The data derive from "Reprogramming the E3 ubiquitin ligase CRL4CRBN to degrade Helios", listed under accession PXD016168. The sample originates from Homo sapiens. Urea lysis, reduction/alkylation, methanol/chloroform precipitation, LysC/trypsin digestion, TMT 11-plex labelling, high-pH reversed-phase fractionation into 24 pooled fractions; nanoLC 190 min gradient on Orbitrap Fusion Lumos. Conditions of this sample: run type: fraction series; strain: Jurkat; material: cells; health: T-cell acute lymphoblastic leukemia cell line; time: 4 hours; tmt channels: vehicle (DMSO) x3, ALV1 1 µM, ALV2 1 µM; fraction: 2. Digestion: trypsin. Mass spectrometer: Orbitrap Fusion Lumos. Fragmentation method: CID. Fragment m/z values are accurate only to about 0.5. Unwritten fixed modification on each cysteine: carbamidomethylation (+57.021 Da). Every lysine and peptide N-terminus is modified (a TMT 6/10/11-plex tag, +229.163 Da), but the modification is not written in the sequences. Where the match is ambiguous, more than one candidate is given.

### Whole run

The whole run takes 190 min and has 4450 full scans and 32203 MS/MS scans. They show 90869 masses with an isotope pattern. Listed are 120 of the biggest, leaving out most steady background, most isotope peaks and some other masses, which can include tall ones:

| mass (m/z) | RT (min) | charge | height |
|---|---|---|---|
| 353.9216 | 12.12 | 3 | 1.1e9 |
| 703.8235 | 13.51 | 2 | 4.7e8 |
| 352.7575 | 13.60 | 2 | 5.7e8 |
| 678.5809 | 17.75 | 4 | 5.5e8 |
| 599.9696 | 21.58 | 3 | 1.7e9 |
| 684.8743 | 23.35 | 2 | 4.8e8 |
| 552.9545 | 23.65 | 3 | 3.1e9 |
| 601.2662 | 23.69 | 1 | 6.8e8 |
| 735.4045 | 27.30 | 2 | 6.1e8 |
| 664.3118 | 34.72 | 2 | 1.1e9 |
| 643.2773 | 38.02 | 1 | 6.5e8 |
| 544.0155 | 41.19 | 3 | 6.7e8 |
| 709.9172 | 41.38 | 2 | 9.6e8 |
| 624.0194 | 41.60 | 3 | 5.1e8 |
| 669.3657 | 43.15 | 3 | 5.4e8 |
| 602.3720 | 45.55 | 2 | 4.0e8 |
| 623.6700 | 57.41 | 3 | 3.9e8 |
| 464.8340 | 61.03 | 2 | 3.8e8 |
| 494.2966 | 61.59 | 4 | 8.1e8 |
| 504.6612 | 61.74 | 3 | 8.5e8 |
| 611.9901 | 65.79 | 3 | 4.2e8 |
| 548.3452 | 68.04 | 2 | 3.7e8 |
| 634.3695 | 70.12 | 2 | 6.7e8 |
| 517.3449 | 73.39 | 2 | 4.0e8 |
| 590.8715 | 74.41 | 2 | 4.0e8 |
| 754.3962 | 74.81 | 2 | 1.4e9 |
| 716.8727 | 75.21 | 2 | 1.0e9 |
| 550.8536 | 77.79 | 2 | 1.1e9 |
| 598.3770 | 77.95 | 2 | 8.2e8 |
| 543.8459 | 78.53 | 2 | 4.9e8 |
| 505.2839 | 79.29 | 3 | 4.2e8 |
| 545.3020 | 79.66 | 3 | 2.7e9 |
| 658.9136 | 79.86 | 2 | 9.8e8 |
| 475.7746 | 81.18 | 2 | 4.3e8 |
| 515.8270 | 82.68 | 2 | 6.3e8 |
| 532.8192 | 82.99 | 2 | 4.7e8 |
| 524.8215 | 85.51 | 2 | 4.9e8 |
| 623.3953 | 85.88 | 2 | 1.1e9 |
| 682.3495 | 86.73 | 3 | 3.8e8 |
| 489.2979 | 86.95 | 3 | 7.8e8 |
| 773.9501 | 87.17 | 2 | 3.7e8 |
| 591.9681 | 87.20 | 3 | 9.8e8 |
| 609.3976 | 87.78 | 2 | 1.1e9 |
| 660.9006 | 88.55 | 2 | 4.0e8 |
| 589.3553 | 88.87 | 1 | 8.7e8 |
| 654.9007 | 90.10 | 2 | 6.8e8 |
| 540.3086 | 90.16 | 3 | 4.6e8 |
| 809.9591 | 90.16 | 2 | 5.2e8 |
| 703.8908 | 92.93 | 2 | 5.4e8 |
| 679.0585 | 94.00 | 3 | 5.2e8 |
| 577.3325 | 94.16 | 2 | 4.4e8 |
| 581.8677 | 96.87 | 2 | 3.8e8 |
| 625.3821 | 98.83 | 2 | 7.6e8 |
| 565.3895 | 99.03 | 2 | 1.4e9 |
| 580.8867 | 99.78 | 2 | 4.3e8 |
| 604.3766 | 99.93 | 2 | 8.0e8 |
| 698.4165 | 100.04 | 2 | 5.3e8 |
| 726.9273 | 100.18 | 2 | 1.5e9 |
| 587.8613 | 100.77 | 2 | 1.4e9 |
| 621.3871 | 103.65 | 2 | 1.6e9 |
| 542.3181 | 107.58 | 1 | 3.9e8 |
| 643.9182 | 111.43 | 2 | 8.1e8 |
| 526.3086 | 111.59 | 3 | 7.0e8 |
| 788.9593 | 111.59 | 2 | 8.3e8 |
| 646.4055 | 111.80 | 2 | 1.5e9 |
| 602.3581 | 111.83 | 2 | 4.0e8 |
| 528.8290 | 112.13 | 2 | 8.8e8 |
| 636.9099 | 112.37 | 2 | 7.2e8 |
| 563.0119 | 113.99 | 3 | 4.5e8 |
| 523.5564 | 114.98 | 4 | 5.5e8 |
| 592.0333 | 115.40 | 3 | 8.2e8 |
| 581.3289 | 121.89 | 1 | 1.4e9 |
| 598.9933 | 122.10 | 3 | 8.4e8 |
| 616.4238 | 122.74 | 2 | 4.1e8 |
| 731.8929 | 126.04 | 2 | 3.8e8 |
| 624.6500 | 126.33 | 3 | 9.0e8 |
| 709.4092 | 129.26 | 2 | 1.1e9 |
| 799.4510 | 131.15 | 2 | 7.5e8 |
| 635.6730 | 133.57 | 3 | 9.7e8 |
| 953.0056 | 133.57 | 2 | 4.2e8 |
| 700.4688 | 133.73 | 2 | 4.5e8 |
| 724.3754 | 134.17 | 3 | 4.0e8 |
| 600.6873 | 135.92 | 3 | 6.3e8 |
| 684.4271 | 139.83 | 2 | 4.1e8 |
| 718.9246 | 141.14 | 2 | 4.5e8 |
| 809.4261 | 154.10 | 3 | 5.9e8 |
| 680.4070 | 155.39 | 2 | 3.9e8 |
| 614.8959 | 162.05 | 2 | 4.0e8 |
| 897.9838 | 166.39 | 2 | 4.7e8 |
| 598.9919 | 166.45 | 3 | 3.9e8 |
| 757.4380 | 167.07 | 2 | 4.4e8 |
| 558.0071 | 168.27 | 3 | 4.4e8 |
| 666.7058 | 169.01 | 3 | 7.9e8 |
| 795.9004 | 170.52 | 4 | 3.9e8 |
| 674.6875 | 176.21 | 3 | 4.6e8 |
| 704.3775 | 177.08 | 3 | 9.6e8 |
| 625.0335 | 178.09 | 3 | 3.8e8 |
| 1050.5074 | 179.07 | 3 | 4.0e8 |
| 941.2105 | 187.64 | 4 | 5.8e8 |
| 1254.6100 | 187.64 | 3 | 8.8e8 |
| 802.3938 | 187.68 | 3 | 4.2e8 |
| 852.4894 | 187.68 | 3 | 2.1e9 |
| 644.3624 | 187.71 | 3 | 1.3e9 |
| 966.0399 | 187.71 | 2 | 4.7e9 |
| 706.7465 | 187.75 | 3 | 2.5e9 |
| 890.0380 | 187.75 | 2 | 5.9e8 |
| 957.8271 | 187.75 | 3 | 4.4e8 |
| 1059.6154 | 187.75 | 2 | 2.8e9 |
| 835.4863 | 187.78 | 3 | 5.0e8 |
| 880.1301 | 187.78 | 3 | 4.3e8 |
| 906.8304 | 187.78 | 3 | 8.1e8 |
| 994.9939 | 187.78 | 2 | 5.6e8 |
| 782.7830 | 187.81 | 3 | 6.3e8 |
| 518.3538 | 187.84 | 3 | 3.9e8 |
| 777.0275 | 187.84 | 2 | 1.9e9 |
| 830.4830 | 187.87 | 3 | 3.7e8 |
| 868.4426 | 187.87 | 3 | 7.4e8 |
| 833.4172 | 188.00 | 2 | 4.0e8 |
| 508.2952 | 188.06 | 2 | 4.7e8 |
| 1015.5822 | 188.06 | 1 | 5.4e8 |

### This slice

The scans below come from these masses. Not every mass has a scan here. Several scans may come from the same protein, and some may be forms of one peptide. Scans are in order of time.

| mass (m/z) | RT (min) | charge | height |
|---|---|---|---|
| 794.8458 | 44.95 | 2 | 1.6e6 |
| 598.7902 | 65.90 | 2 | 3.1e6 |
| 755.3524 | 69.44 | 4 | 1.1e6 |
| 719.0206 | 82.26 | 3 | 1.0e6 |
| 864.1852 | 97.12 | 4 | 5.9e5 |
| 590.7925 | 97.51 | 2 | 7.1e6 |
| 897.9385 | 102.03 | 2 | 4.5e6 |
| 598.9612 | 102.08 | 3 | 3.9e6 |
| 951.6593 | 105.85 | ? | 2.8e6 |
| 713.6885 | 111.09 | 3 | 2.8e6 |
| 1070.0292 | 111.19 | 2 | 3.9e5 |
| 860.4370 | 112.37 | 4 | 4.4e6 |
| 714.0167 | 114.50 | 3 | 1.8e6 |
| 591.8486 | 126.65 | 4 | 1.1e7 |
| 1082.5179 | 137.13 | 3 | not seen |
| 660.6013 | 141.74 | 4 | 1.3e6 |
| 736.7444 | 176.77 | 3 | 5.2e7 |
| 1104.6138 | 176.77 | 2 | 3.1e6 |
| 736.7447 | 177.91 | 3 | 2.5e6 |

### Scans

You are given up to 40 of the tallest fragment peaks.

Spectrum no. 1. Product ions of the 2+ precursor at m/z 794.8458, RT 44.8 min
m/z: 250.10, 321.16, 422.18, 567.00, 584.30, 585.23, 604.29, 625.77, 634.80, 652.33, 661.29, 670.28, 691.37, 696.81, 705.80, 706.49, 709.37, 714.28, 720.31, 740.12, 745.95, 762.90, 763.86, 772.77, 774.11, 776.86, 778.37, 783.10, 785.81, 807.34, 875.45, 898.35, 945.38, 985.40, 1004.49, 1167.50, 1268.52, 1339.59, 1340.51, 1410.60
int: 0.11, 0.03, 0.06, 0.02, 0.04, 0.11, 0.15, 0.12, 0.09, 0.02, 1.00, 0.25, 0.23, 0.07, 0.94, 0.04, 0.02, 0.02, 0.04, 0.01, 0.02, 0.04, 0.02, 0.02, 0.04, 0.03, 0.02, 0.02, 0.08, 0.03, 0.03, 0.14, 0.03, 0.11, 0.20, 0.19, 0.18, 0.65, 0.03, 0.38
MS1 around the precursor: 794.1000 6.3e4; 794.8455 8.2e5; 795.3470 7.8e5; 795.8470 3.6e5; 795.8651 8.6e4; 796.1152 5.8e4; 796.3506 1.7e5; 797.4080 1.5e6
Ions assigned:
* 250.10 = y2
* 321.16 = y3
* 422.18 = y4
* 585.23 = y5
* 604.29 = b3
* 691.37 = b4
* 714.28 = y6
* 785.81 = precursor-18^2+
* 875.45 = b6
* 898.35 = y8
* 985.40 = y9
* 1004.49 = b7
* 1167.50 = b8
* 1268.52 = b9
* 1339.59 = b10
* 1340.51 = b10 isotope
* 1410.60 = b11
Peptide call: DCVSPSEYTAAC
Estimated probability: 99%
From: Vacuolar protein sorting-associated protein 28 homolog (VPS28, Q9UK41)

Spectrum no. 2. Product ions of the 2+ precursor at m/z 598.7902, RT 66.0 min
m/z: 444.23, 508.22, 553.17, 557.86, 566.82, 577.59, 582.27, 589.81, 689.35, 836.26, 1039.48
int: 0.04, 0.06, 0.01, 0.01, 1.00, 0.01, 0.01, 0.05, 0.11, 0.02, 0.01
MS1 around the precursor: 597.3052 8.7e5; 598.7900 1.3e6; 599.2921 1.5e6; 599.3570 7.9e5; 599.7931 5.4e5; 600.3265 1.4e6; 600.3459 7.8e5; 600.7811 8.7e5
Ions assigned:
* 508.22 = y3
* 589.81 = precursor-18^2+
* 689.35 = b4
Peptide call: WSADM[+15.9949]WR
Estimated probability: 90%
From: N-terminal kinase-like protein (SCYL1, Q96KG9)

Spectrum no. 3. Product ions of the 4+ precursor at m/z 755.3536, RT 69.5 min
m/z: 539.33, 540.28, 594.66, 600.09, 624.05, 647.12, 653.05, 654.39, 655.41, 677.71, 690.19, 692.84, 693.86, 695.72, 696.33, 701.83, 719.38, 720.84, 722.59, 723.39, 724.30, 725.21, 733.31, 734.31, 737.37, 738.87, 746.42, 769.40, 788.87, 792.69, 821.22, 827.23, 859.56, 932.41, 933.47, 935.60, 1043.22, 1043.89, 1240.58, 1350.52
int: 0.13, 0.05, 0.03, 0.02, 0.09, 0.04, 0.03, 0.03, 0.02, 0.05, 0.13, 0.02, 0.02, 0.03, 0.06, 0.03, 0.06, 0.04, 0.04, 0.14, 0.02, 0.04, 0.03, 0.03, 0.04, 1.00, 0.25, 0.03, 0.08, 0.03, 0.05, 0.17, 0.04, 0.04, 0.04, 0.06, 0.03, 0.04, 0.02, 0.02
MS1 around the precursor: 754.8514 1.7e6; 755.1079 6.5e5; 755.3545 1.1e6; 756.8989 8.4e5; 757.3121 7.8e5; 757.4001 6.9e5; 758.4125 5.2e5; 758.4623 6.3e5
Ions assigned:
* 539.33 = y5
* 540.28 = y5 isotope
* 624.05 = b16^3+
* 654.39 = y6
* 746.42 = b6-17
* 769.40 = y7
* 932.41 = y8
* 1043.22 = b18^2+
Peptide call: AHGGPNFMM[+15.9949]HSGISQASEYDDPPGLR as its M+2 isotope
Estimated probability: 40%
Alternative assignments: AHGGPNFM[+15.9949]MHSGISQASEYDDPPGLR as its M+2 isotope - 40%
The doubt is over which residue is modified.
From: CCR4-NOT transcription complex subunit 1 (CNOT1, A5YKK6), if the peptide is right

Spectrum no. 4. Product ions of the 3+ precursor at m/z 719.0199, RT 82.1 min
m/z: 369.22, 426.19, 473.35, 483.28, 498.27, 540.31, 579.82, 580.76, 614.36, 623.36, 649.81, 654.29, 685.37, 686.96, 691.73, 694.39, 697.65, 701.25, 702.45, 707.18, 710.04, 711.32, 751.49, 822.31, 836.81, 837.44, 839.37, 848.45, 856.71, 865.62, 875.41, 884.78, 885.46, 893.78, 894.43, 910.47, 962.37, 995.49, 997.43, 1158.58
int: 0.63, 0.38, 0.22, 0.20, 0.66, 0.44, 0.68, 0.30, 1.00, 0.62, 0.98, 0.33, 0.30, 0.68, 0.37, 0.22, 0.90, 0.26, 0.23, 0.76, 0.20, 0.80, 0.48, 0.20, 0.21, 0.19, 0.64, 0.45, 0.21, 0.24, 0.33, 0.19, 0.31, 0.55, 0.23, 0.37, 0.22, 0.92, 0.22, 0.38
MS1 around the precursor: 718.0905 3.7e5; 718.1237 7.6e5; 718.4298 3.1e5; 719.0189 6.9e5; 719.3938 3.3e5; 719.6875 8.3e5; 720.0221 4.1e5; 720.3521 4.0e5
Ions assigned:
* 369.22 = y3
* 426.19 = y4
* 483.28 = y5
* 540.31 = y6
* 614.36 = b9-18^2+
* 623.36 = b9^2+
* 649.81 = b10-18^2+
* 654.29 = y7
* 685.37 = b5
* 694.39 = y8-17
* 711.32 = y8
* 751.49 = b12^2+
* 836.81 = b14^2+
* 839.37 = y9
* 848.45 = b6
* 865.62 = b15^2+
* 893.78 = b16^2+
* 910.47 = y10
* 995.49 = b7
* 997.43 = y11
* 1158.58 = b8
Peptide call: LGGLDYM[+15.9949]YSAQGNGGGPPR
Estimated probability: 99%
From: N-terminal kinase-like protein (SCYL1, Q96KG9)

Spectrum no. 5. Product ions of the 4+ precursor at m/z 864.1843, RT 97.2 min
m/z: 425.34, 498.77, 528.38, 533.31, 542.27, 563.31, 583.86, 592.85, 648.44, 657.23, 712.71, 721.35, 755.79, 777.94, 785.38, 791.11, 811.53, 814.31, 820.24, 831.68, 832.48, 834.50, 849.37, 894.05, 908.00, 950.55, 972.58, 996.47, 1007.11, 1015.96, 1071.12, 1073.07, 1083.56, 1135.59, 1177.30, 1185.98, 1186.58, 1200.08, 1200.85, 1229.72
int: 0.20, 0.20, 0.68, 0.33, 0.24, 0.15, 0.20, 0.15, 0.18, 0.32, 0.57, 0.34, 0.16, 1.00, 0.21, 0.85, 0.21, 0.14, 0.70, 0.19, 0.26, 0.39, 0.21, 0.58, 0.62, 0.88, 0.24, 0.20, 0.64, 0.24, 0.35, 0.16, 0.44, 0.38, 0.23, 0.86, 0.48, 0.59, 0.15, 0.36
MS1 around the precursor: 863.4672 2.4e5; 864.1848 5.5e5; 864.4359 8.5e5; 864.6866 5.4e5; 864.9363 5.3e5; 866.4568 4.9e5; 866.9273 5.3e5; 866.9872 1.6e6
Ions assigned:
* 425.34 = b6^2+
* 498.77 = b7^2+
* 528.38 = y7^2+
* 542.27 = b8^2+
* 563.31 = b3
* 592.85 = y8^2+
* 712.71 = b11^2+
* 721.35 = b5
* 755.79 = b12^2+
* 777.94 = y11^2+
* 791.11 = y18^3+
* 811.53 = b13-18^2+
* 820.24 = y19^3+ or b13^2+
* 832.48 = b6-17
* 834.50 = y12^2+
* 849.37 = b6
* 894.05 = b14^2+
* 908.00 = y13^2+
* 950.55 = b15^2+
* 972.58 = y14^2+
* 996.47 = b7
* 1007.11 = b16^2+
* 1015.96 = y15^2+
* 1071.12 = b17^2+
* 1073.07 = y16^2+
* 1083.56 = b8
* 1135.59 = b18^2+
* 1177.30 = y18-18^2+
* 1185.98 = y18^2+
* 1200.08 = b19^2+
* 1229.72 = y19^2+
Peptide call: HPVTGQFSPENSEFILQEEPNPHM[+15.9949]SK
Estimated probability: 99%
From: Pleckstrin homology domain-containing family A member 7 (PLEKHA7, Q6IQ23)

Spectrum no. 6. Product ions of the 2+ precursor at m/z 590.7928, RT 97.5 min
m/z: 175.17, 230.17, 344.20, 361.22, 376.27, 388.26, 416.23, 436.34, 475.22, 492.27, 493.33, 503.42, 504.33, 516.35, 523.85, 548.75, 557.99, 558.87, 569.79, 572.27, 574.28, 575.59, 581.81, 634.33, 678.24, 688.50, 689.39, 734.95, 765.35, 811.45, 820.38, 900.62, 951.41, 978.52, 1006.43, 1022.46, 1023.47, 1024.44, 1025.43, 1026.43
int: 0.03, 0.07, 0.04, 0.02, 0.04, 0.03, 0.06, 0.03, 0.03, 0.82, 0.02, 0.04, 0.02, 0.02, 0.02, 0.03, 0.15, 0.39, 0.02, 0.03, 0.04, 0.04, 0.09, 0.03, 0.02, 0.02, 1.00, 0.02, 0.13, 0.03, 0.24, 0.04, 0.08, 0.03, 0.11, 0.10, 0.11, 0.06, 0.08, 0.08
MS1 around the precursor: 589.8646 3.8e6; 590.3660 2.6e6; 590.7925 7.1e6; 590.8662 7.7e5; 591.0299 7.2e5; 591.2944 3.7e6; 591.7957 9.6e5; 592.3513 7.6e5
Ions assigned:
* 175.17 = y1
* 344.20 = y2-17
* 361.22 = y2
* 388.26 = a1
* 416.23 = b1
* 492.27 = y3
* 493.33 = y3 isotope
* 503.42 = b2
* 574.28 = b3
* 581.81 = precursor-18^2+
* 678.24 = y5
* 689.39 = b4
* 765.35 = y6
* 820.38 = b5
* 978.52 = a6
* 1006.43 = b6
Peptide call: WSADMWR
Estimated probability: 99%
From: N-terminal kinase-like protein (SCYL1, Q96KG9)

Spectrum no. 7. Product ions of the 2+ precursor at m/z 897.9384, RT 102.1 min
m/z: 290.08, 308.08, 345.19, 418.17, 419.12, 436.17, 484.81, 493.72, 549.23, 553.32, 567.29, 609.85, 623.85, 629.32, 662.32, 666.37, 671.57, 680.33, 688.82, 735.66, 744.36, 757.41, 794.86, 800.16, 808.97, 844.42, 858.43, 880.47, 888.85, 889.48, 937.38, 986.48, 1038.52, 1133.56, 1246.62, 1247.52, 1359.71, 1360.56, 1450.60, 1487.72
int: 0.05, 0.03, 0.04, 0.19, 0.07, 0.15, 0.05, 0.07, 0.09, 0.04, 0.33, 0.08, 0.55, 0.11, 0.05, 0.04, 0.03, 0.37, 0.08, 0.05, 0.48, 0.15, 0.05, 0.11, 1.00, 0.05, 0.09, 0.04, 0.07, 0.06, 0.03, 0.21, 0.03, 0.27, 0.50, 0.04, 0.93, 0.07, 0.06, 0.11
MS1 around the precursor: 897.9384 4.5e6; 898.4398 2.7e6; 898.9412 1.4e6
Ions assigned:
* 290.08 = y2-18
* 308.08 = y2
* 345.19 = b1
* 418.17 = y3-18
* 436.17 = y3
* 493.72 = b6^2+
* 549.23 = y4
* 567.29 = b7^2+
* 623.85 = b8^2+
* 629.32 = b3
* 662.32 = y5
* 680.33 = b9^2+
* 744.36 = b10^2+
* 757.41 = b4
* 808.97 = b11^2+
* 858.43 = b5
* 888.85 = precursor-18^2+
* 937.38 = y7
* 986.48 = b6
* 1038.52 = y8
* 1133.56 = b7
* 1246.62 = b8
* 1247.52 = b8 isotope
* 1359.71 = b9
* 1360.56 = b9 isotope
* 1450.60 = y11
* 1487.72 = b10
Peptide call: DFHQTQFLIQEC
Estimated probability: 99%
From: CCR4-NOT transcription complex subunit 1 (CNOT1, A5YKK6)

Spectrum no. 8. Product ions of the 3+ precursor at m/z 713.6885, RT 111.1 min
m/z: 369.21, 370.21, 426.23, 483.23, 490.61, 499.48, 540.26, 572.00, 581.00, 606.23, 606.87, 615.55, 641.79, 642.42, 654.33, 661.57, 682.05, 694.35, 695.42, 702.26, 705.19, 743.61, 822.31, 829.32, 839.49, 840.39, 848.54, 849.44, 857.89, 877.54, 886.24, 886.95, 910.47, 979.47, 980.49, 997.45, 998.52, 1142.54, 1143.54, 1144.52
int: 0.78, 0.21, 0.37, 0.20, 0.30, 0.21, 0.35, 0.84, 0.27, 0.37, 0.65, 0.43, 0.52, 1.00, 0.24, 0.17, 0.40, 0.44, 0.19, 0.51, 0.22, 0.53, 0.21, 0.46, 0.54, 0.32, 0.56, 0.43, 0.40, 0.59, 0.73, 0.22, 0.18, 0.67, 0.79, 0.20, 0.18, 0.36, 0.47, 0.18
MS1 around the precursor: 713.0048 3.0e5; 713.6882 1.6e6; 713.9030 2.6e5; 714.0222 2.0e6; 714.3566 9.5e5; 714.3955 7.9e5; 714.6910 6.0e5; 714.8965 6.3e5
Against scan 4, this peptide measures about 15.99 Da lighter. Recurring here: that scan's y3, y4, y5, y6, y7, y9, y10 and y11. Moved by the same mass, divided by the ion's charge: scan 4's b7 to 979.47, b8 to 1142.54, b9^2+ to 615.55, b12^2+ to 743.61, b15^2+ to 857.89.
Ions assigned:
* 369.21 = y3
* 370.21 = y3 isotope
* 426.23 = y4
* 483.23 = y5
* 499.48 = y11^2+
* 540.26 = y6
* 581.00 = y12^2+
* 615.55 = b9^2+
* 641.79 = b10-18^2+
* 654.33 = y7
* 743.61 = b12^2+
* 822.31 = y9-17
* 829.32 = b14^2+
* 839.49 = y9
* 840.39 = y9 isotope
* 848.54 = b6 or b15-18^2+
* 857.89 = b15^2+
* 886.24 = b16^2+
* 910.47 = y10
* 979.47 = b7
* 997.45 = y11
* 1142.54 = b8
Peptide call: LGGLDYMYSAQGNGGGPPR
Estimated probability: 99%
From: N-terminal kinase-like protein (SCYL1, Q96KG9)

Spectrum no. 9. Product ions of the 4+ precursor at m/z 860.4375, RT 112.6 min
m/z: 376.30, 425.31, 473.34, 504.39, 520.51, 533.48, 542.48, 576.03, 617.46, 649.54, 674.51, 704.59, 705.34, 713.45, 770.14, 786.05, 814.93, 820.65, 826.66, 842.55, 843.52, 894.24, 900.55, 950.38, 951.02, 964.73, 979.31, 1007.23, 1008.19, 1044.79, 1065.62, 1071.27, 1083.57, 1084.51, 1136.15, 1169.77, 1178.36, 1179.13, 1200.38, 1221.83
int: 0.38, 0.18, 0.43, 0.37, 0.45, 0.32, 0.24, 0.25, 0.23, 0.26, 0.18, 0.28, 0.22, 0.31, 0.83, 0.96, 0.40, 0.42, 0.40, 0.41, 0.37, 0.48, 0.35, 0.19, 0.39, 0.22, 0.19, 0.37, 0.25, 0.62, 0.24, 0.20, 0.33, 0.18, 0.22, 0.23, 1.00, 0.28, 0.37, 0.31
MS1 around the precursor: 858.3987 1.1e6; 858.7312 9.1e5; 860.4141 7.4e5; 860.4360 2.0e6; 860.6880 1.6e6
Ions assigned:
* 376.30 = y1
* 425.31 = b6^2+
* 520.51 = y7^2+
* 542.48 = b8^2+
* 649.54 = y9^2+
* 713.45 = y10^2+ or y4-18
* 770.14 = y11^2+
* 786.05 = y18^3+
* 814.93 = y19^3+
* 820.65 = b13^2+
* 826.66 = y12^2+
* 894.24 = b14^2+
* 950.38 = b15^2+
* 964.73 = y14^2+
* 1007.23 = b16^2+
* 1071.27 = b17^2+
* 1083.57 = b8
* 1084.51 = b8 isotope
* 1178.36 = y18^2+
* 1200.38 = b19^2+
* 1221.83 = y19^2+
Peptide call: HPVTGQFSPENSEFILQEEPNPHMSK as its M+1 isotope
Estimated probability: 85%
Alternative assignments: HPVTGQFSPEN[+0.9840]SEFILQEEPNPHMSK - 5%
The extra dalton could be deamidation or an isotope peak.
From: Pleckstrin homology domain-containing family A member 7 (PLEKHA7, Q6IQ23)

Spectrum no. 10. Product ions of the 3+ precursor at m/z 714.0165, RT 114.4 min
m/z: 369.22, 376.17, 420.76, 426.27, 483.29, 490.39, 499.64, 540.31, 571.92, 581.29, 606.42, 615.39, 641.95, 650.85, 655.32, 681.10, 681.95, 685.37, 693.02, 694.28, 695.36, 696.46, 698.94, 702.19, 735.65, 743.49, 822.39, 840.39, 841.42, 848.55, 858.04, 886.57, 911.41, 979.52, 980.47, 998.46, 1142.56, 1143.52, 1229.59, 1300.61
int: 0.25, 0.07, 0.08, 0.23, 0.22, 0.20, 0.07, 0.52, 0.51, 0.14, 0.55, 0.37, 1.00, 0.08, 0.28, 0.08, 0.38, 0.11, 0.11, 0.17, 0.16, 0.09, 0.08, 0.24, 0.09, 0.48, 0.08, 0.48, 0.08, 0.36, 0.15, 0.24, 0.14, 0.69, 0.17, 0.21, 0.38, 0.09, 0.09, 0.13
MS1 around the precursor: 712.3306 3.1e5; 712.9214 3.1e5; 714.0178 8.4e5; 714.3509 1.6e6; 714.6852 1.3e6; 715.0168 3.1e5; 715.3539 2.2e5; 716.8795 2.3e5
Against scan 8, the neutral mass is about 0.98 Da heavier. Recurring here: scan 8's b15^2+, b16^2+, y3, y4, y5, y6, y11^2+ and y12^2+.
Ions assigned:
* 369.22 = y3
* 420.76 = y9^2+
* 426.27 = y4
* 483.29 = y5
* 490.39 = b7^2+
* 499.64 = y11^2+
* 540.31 = y6
* 571.92 = b8^2+
* 581.29 = y12^2+
* 606.42 = b9-18^2+
* 615.39 = b9^2+
* 641.95 = b10-18^2+
* 650.85 = b10^2+
* 655.32 = y7
* 685.37 = b5
* 694.28 = y8-18
* 743.49 = b12^2+
* 822.39 = y9-18
* 840.39 = y9
* 841.42 = y9 isotope
* 848.55 = b6
* 858.04 = b15^2+
* 886.57 = b16^2+
* 911.41 = y10
* 979.52 = b7
* 980.47 = b7 isotope
* 998.46 = y11
* 1142.56 = b8
* 1143.52 = b8 isotope
* 1229.59 = b9
* 1300.61 = b10
Peptide call: LGGLDYMYSAQGN[+0.9840]GGGPPR
Estimated probability: 99%
From: N-terminal kinase-like protein (SCYL1, Q96KG9)

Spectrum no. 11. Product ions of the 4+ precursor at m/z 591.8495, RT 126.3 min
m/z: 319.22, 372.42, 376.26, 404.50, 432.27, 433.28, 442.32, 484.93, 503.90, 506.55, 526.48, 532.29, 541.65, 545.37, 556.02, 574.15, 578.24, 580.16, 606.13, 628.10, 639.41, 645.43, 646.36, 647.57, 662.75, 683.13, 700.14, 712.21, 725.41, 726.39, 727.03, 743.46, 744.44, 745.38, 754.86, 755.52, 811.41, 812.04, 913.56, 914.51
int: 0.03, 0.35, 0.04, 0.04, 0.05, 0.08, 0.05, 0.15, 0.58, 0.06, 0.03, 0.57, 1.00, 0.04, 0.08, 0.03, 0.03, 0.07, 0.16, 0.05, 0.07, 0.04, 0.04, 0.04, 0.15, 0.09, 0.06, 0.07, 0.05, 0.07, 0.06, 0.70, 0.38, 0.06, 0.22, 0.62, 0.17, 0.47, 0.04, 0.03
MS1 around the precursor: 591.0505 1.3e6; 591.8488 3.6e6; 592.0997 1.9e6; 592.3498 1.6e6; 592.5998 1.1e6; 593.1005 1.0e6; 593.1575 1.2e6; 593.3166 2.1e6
Ions assigned:
* 319.22 = y3
* 372.42 = a2 or y7^2+
* 432.27 = y4
* 484.93 = b11^3+
* 503.90 = b12^3+
* 541.65 = b13^3+ or b8^2+
* 545.37 = y5
* 606.13 = b9^2+
* 646.36 = y6
* 662.75 = b10^2+
* 683.13 = b17^3+
* 725.41 = y7-18
* 743.46 = y7
* 744.44 = y7 isotope
* 754.86 = b12^2+
* 811.41 = b13^2+
* 913.56 = y9
Peptide call: GIHHPTPIQIQGIPTILSGR
Estimated probability: 99%
From: Probable ATP-dependent RNA helicase DDX41 (DDX41, Q9UJV9)

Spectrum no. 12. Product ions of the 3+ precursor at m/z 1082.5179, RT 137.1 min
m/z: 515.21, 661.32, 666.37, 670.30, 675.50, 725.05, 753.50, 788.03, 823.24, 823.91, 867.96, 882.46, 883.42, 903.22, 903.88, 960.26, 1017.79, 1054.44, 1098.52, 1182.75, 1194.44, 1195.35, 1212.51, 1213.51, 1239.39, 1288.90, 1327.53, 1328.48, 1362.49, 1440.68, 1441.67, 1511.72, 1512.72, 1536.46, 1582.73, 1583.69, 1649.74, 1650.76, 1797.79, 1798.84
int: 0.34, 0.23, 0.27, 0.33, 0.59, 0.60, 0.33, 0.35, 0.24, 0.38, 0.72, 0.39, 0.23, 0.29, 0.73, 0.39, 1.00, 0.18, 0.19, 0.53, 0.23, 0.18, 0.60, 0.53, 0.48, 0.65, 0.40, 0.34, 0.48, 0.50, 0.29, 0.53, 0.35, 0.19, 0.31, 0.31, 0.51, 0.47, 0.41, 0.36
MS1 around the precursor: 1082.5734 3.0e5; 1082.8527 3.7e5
Ions assigned:
* 666.37 = b10-18^2+
* 670.30 = y5
* 675.50 = b10^2+
* 725.05 = b11^2+
* 753.50 = b12^2+
* 823.24 = b14-18^2+
* 867.96 = b15^2+
* 882.46 = y7
* 883.42 = y7 isotope
* 903.88 = b16^2+
* 960.26 = b17^2+
* 1017.79 = y19^2+ or b18^2+
* 1054.44 = b7
* 1098.52 = y9
* 1182.75 = b21^2+
* 1194.44 = b9-18
* 1195.35 = b9-18 isotope
* 1212.51 = b9 or y10
* 1239.39 = b22^2+
* 1288.90 = b23^2+
* 1327.53 = y11
* 1328.48 = y11 isotope
* 1362.49 = b24^2+
* 1440.68 = y12
* 1441.67 = y12 isotope
* 1511.72 = y13
* 1512.72 = y13 isotope
* 1536.46 = b27^2+
* 1582.73 = y14
* 1583.69 = y14 isotope
* 1797.79 = y17
* 1798.84 = y17 isotope
Peptide call: MTNYGEEGTHVGSAAALDNTDLVFGQYR
Estimated probability: 99%
From: 2-oxoisovalerate dehydrogenase subunit alpha, mitochondrial (BCKDHA, P12694)

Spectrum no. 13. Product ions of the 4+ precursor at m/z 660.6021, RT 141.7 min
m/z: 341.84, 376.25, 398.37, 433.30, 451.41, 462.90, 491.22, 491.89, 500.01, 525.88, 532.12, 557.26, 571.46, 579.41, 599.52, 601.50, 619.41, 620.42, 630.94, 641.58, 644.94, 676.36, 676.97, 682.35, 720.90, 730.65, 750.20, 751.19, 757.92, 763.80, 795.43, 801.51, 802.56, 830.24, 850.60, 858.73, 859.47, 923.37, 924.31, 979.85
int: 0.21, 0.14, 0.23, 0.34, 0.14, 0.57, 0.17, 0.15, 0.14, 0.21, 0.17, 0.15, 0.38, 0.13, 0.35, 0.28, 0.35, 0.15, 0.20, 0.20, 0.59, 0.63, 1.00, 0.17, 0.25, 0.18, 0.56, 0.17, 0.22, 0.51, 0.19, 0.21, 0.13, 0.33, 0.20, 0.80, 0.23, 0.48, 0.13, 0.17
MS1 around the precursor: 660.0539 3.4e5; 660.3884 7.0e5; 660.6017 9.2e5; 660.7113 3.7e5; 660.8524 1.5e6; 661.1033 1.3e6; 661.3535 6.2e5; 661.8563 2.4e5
Ions assigned:
* 341.84 = b4^2+
* 376.25 = y1
* 398.37 = b5^2+
* 433.30 = y2
* 451.41 = y11^3+
* 462.90 = b6^2+
* 491.22 = b7^2+
* 571.46 = b8^2+
* 579.41 = b14^3+
* 599.52 = y9^2+
* 619.41 = y4
* 620.42 = y4 isotope
* 641.58 = b15^3+
* 644.94 = b9^2+
* 676.36 = y11^2+
* 682.35 = b4
* 750.20 = y12^2+ or b12^2+
* 795.43 = b5
* 830.24 = y13^2+
* 858.73 = y14^2+
* 859.47 = b14-18^2+
* 923.37 = y15^2+
* 979.85 = y16^2+
Peptide call: DHSLLEGCFPGGVHWVSVGK
Estimated probability: 99%
From: Apoptotic protease-activating factor 1 (APAF1, O14727)

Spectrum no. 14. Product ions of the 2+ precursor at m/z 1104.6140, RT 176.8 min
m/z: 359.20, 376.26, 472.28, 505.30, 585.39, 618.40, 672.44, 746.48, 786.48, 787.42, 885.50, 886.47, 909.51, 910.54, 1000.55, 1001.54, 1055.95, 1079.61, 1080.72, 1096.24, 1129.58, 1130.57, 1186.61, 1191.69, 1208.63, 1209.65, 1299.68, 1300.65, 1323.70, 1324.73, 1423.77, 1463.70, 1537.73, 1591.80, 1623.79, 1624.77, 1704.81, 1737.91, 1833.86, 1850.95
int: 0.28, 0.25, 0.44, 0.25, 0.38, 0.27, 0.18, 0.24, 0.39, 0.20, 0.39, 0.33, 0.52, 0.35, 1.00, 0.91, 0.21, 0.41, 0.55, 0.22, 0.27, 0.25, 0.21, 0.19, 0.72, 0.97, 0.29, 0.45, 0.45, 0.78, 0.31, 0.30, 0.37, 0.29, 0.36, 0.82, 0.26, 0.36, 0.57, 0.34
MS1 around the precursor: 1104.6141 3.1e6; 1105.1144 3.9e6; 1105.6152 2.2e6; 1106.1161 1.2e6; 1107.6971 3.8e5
Ions assigned:
* 359.20 = b1
* 376.26 = y1
* 472.28 = b2
* 505.30 = y2
* 585.39 = b3
* 618.40 = y3
* 672.44 = b4
* 746.48 = y4
* 786.48 = b5
* 787.42 = b5 isotope
* 885.50 = b6
* 909.51 = y5
* 910.54 = y5 isotope
* 1000.55 = b7
* 1079.61 = y7
* 1129.58 = b8
* 1186.61 = b9
* 1191.69 = y8-17
* 1208.63 = y8
* 1299.68 = b10
* 1323.70 = y9
* 1623.79 = y12
Peptide call: ELLSNVDEGIYQLEK
Estimated probability: 99%
From: Rho guanine nucleotide exchange factor 2 (ARHGEF2, Q92974)

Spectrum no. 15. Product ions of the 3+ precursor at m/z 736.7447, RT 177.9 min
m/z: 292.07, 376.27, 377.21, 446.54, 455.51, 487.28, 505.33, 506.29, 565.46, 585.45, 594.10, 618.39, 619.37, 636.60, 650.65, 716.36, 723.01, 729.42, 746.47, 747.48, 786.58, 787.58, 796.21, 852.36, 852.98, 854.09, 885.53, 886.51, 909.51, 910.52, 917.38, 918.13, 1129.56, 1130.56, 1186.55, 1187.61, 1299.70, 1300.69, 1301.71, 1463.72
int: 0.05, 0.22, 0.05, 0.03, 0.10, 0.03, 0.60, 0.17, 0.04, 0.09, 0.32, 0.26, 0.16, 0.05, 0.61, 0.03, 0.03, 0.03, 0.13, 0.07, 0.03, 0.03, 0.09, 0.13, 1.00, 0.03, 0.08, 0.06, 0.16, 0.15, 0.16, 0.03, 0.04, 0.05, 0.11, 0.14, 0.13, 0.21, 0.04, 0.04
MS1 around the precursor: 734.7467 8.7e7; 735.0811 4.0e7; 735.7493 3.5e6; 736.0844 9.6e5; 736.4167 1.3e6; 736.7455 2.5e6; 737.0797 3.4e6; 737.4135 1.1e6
Same neutral mass as scan 14, at another charge. Recurring here: that scan's b8, b9, b10, y1, y2, y3, y4 and y5.
Ions assigned:
* 376.27 = y1
* 377.21 = y1 isotope
* 455.51 = y5^2+
* 487.28 = y2-18
* 505.33 = y2
* 506.29 = y2 isotope
* 565.46 = b8^2+
* 585.45 = b3
* 594.10 = b9^2+
* 618.39 = y3
* 650.65 = b10^2+
* 723.01 = b11-18^2+
* 729.42 = y4-17
* 746.47 = y4
* 747.48 = y4 isotope
* 786.58 = b5
* 796.21 = b12^2+
* 852.36 = b13^2+
* 885.53 = b6
* 909.51 = y5
* 1129.56 = b8
* 1186.55 = b9
* 1299.70 = b10
Peptide call: ELLSNVDEGIYQLEK
Estimated probability: 99%
From: Rho guanine nucleotide exchange factor 2 (ARHGEF2, Q92974)

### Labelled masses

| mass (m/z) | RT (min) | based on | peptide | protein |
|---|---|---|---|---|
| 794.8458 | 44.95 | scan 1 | DCVSPSEYTAAC | VPS28 |
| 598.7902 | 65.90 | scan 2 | WSADM[+15.9949]WR | SCYL1 |
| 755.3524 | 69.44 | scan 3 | AHGGPNFMM[+15.9949]HSGISQASEYDDPPGLR as its M+2 isotope (only a guess) | CNOT1, if the peptide is right |
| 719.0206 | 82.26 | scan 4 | LGGLDYM[+15.9949]YSAQGNGGGPPR | SCYL1 |
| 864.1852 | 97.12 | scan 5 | HPVTGQFSPENSEFILQEEPNPHM[+15.9949]SK | PLEKHA7 |
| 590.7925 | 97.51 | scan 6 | WSADMWR | SCYL1 |
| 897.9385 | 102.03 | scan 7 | DFHQTQFLIQEC | CNOT1 |
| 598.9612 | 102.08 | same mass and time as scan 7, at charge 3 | DFHQTQFLIQEC | CNOT1 |
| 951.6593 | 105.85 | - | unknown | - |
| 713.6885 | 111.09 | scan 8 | LGGLDYMYSAQGNGGGPPR | SCYL1 |
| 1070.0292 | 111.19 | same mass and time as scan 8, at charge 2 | LGGLDYMYSAQGNGGGPPR | SCYL1 |
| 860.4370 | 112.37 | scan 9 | HPVTGQFSPENSEFILQEEPNPHMSK as its M+1 isotope | PLEKHA7 |
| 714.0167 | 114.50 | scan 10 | LGGLDYMYSAQGN[+0.9840]GGGPPR | SCYL1 |
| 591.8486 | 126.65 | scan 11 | GIHHPTPIQIQGIPTILSGR | DDX41 |
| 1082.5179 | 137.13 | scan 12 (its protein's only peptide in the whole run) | MTNYGEEGTHVGSAAALDNTDLVFGQYR | BCKDHA (rests on one peptide) |
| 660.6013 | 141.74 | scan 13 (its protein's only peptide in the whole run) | DHSLLEGCFPGGVHWVSVGK | APAF1 (rests on one peptide) |
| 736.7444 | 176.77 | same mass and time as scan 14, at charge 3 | ELLSNVDEGIYQLEK | ARHGEF2 |
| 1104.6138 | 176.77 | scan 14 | ELLSNVDEGIYQLEK | ARHGEF2 |
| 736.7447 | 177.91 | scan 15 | ELLSNVDEGIYQLEK | ARHGEF2 |

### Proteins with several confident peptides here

- Scans 2, 4, 6, 8 and 10: 2 peptides of N-terminal kinase-like protein (SCYL1, Q96KG9). These scans cover residues 157-175 and 201-207 of its 808 residues.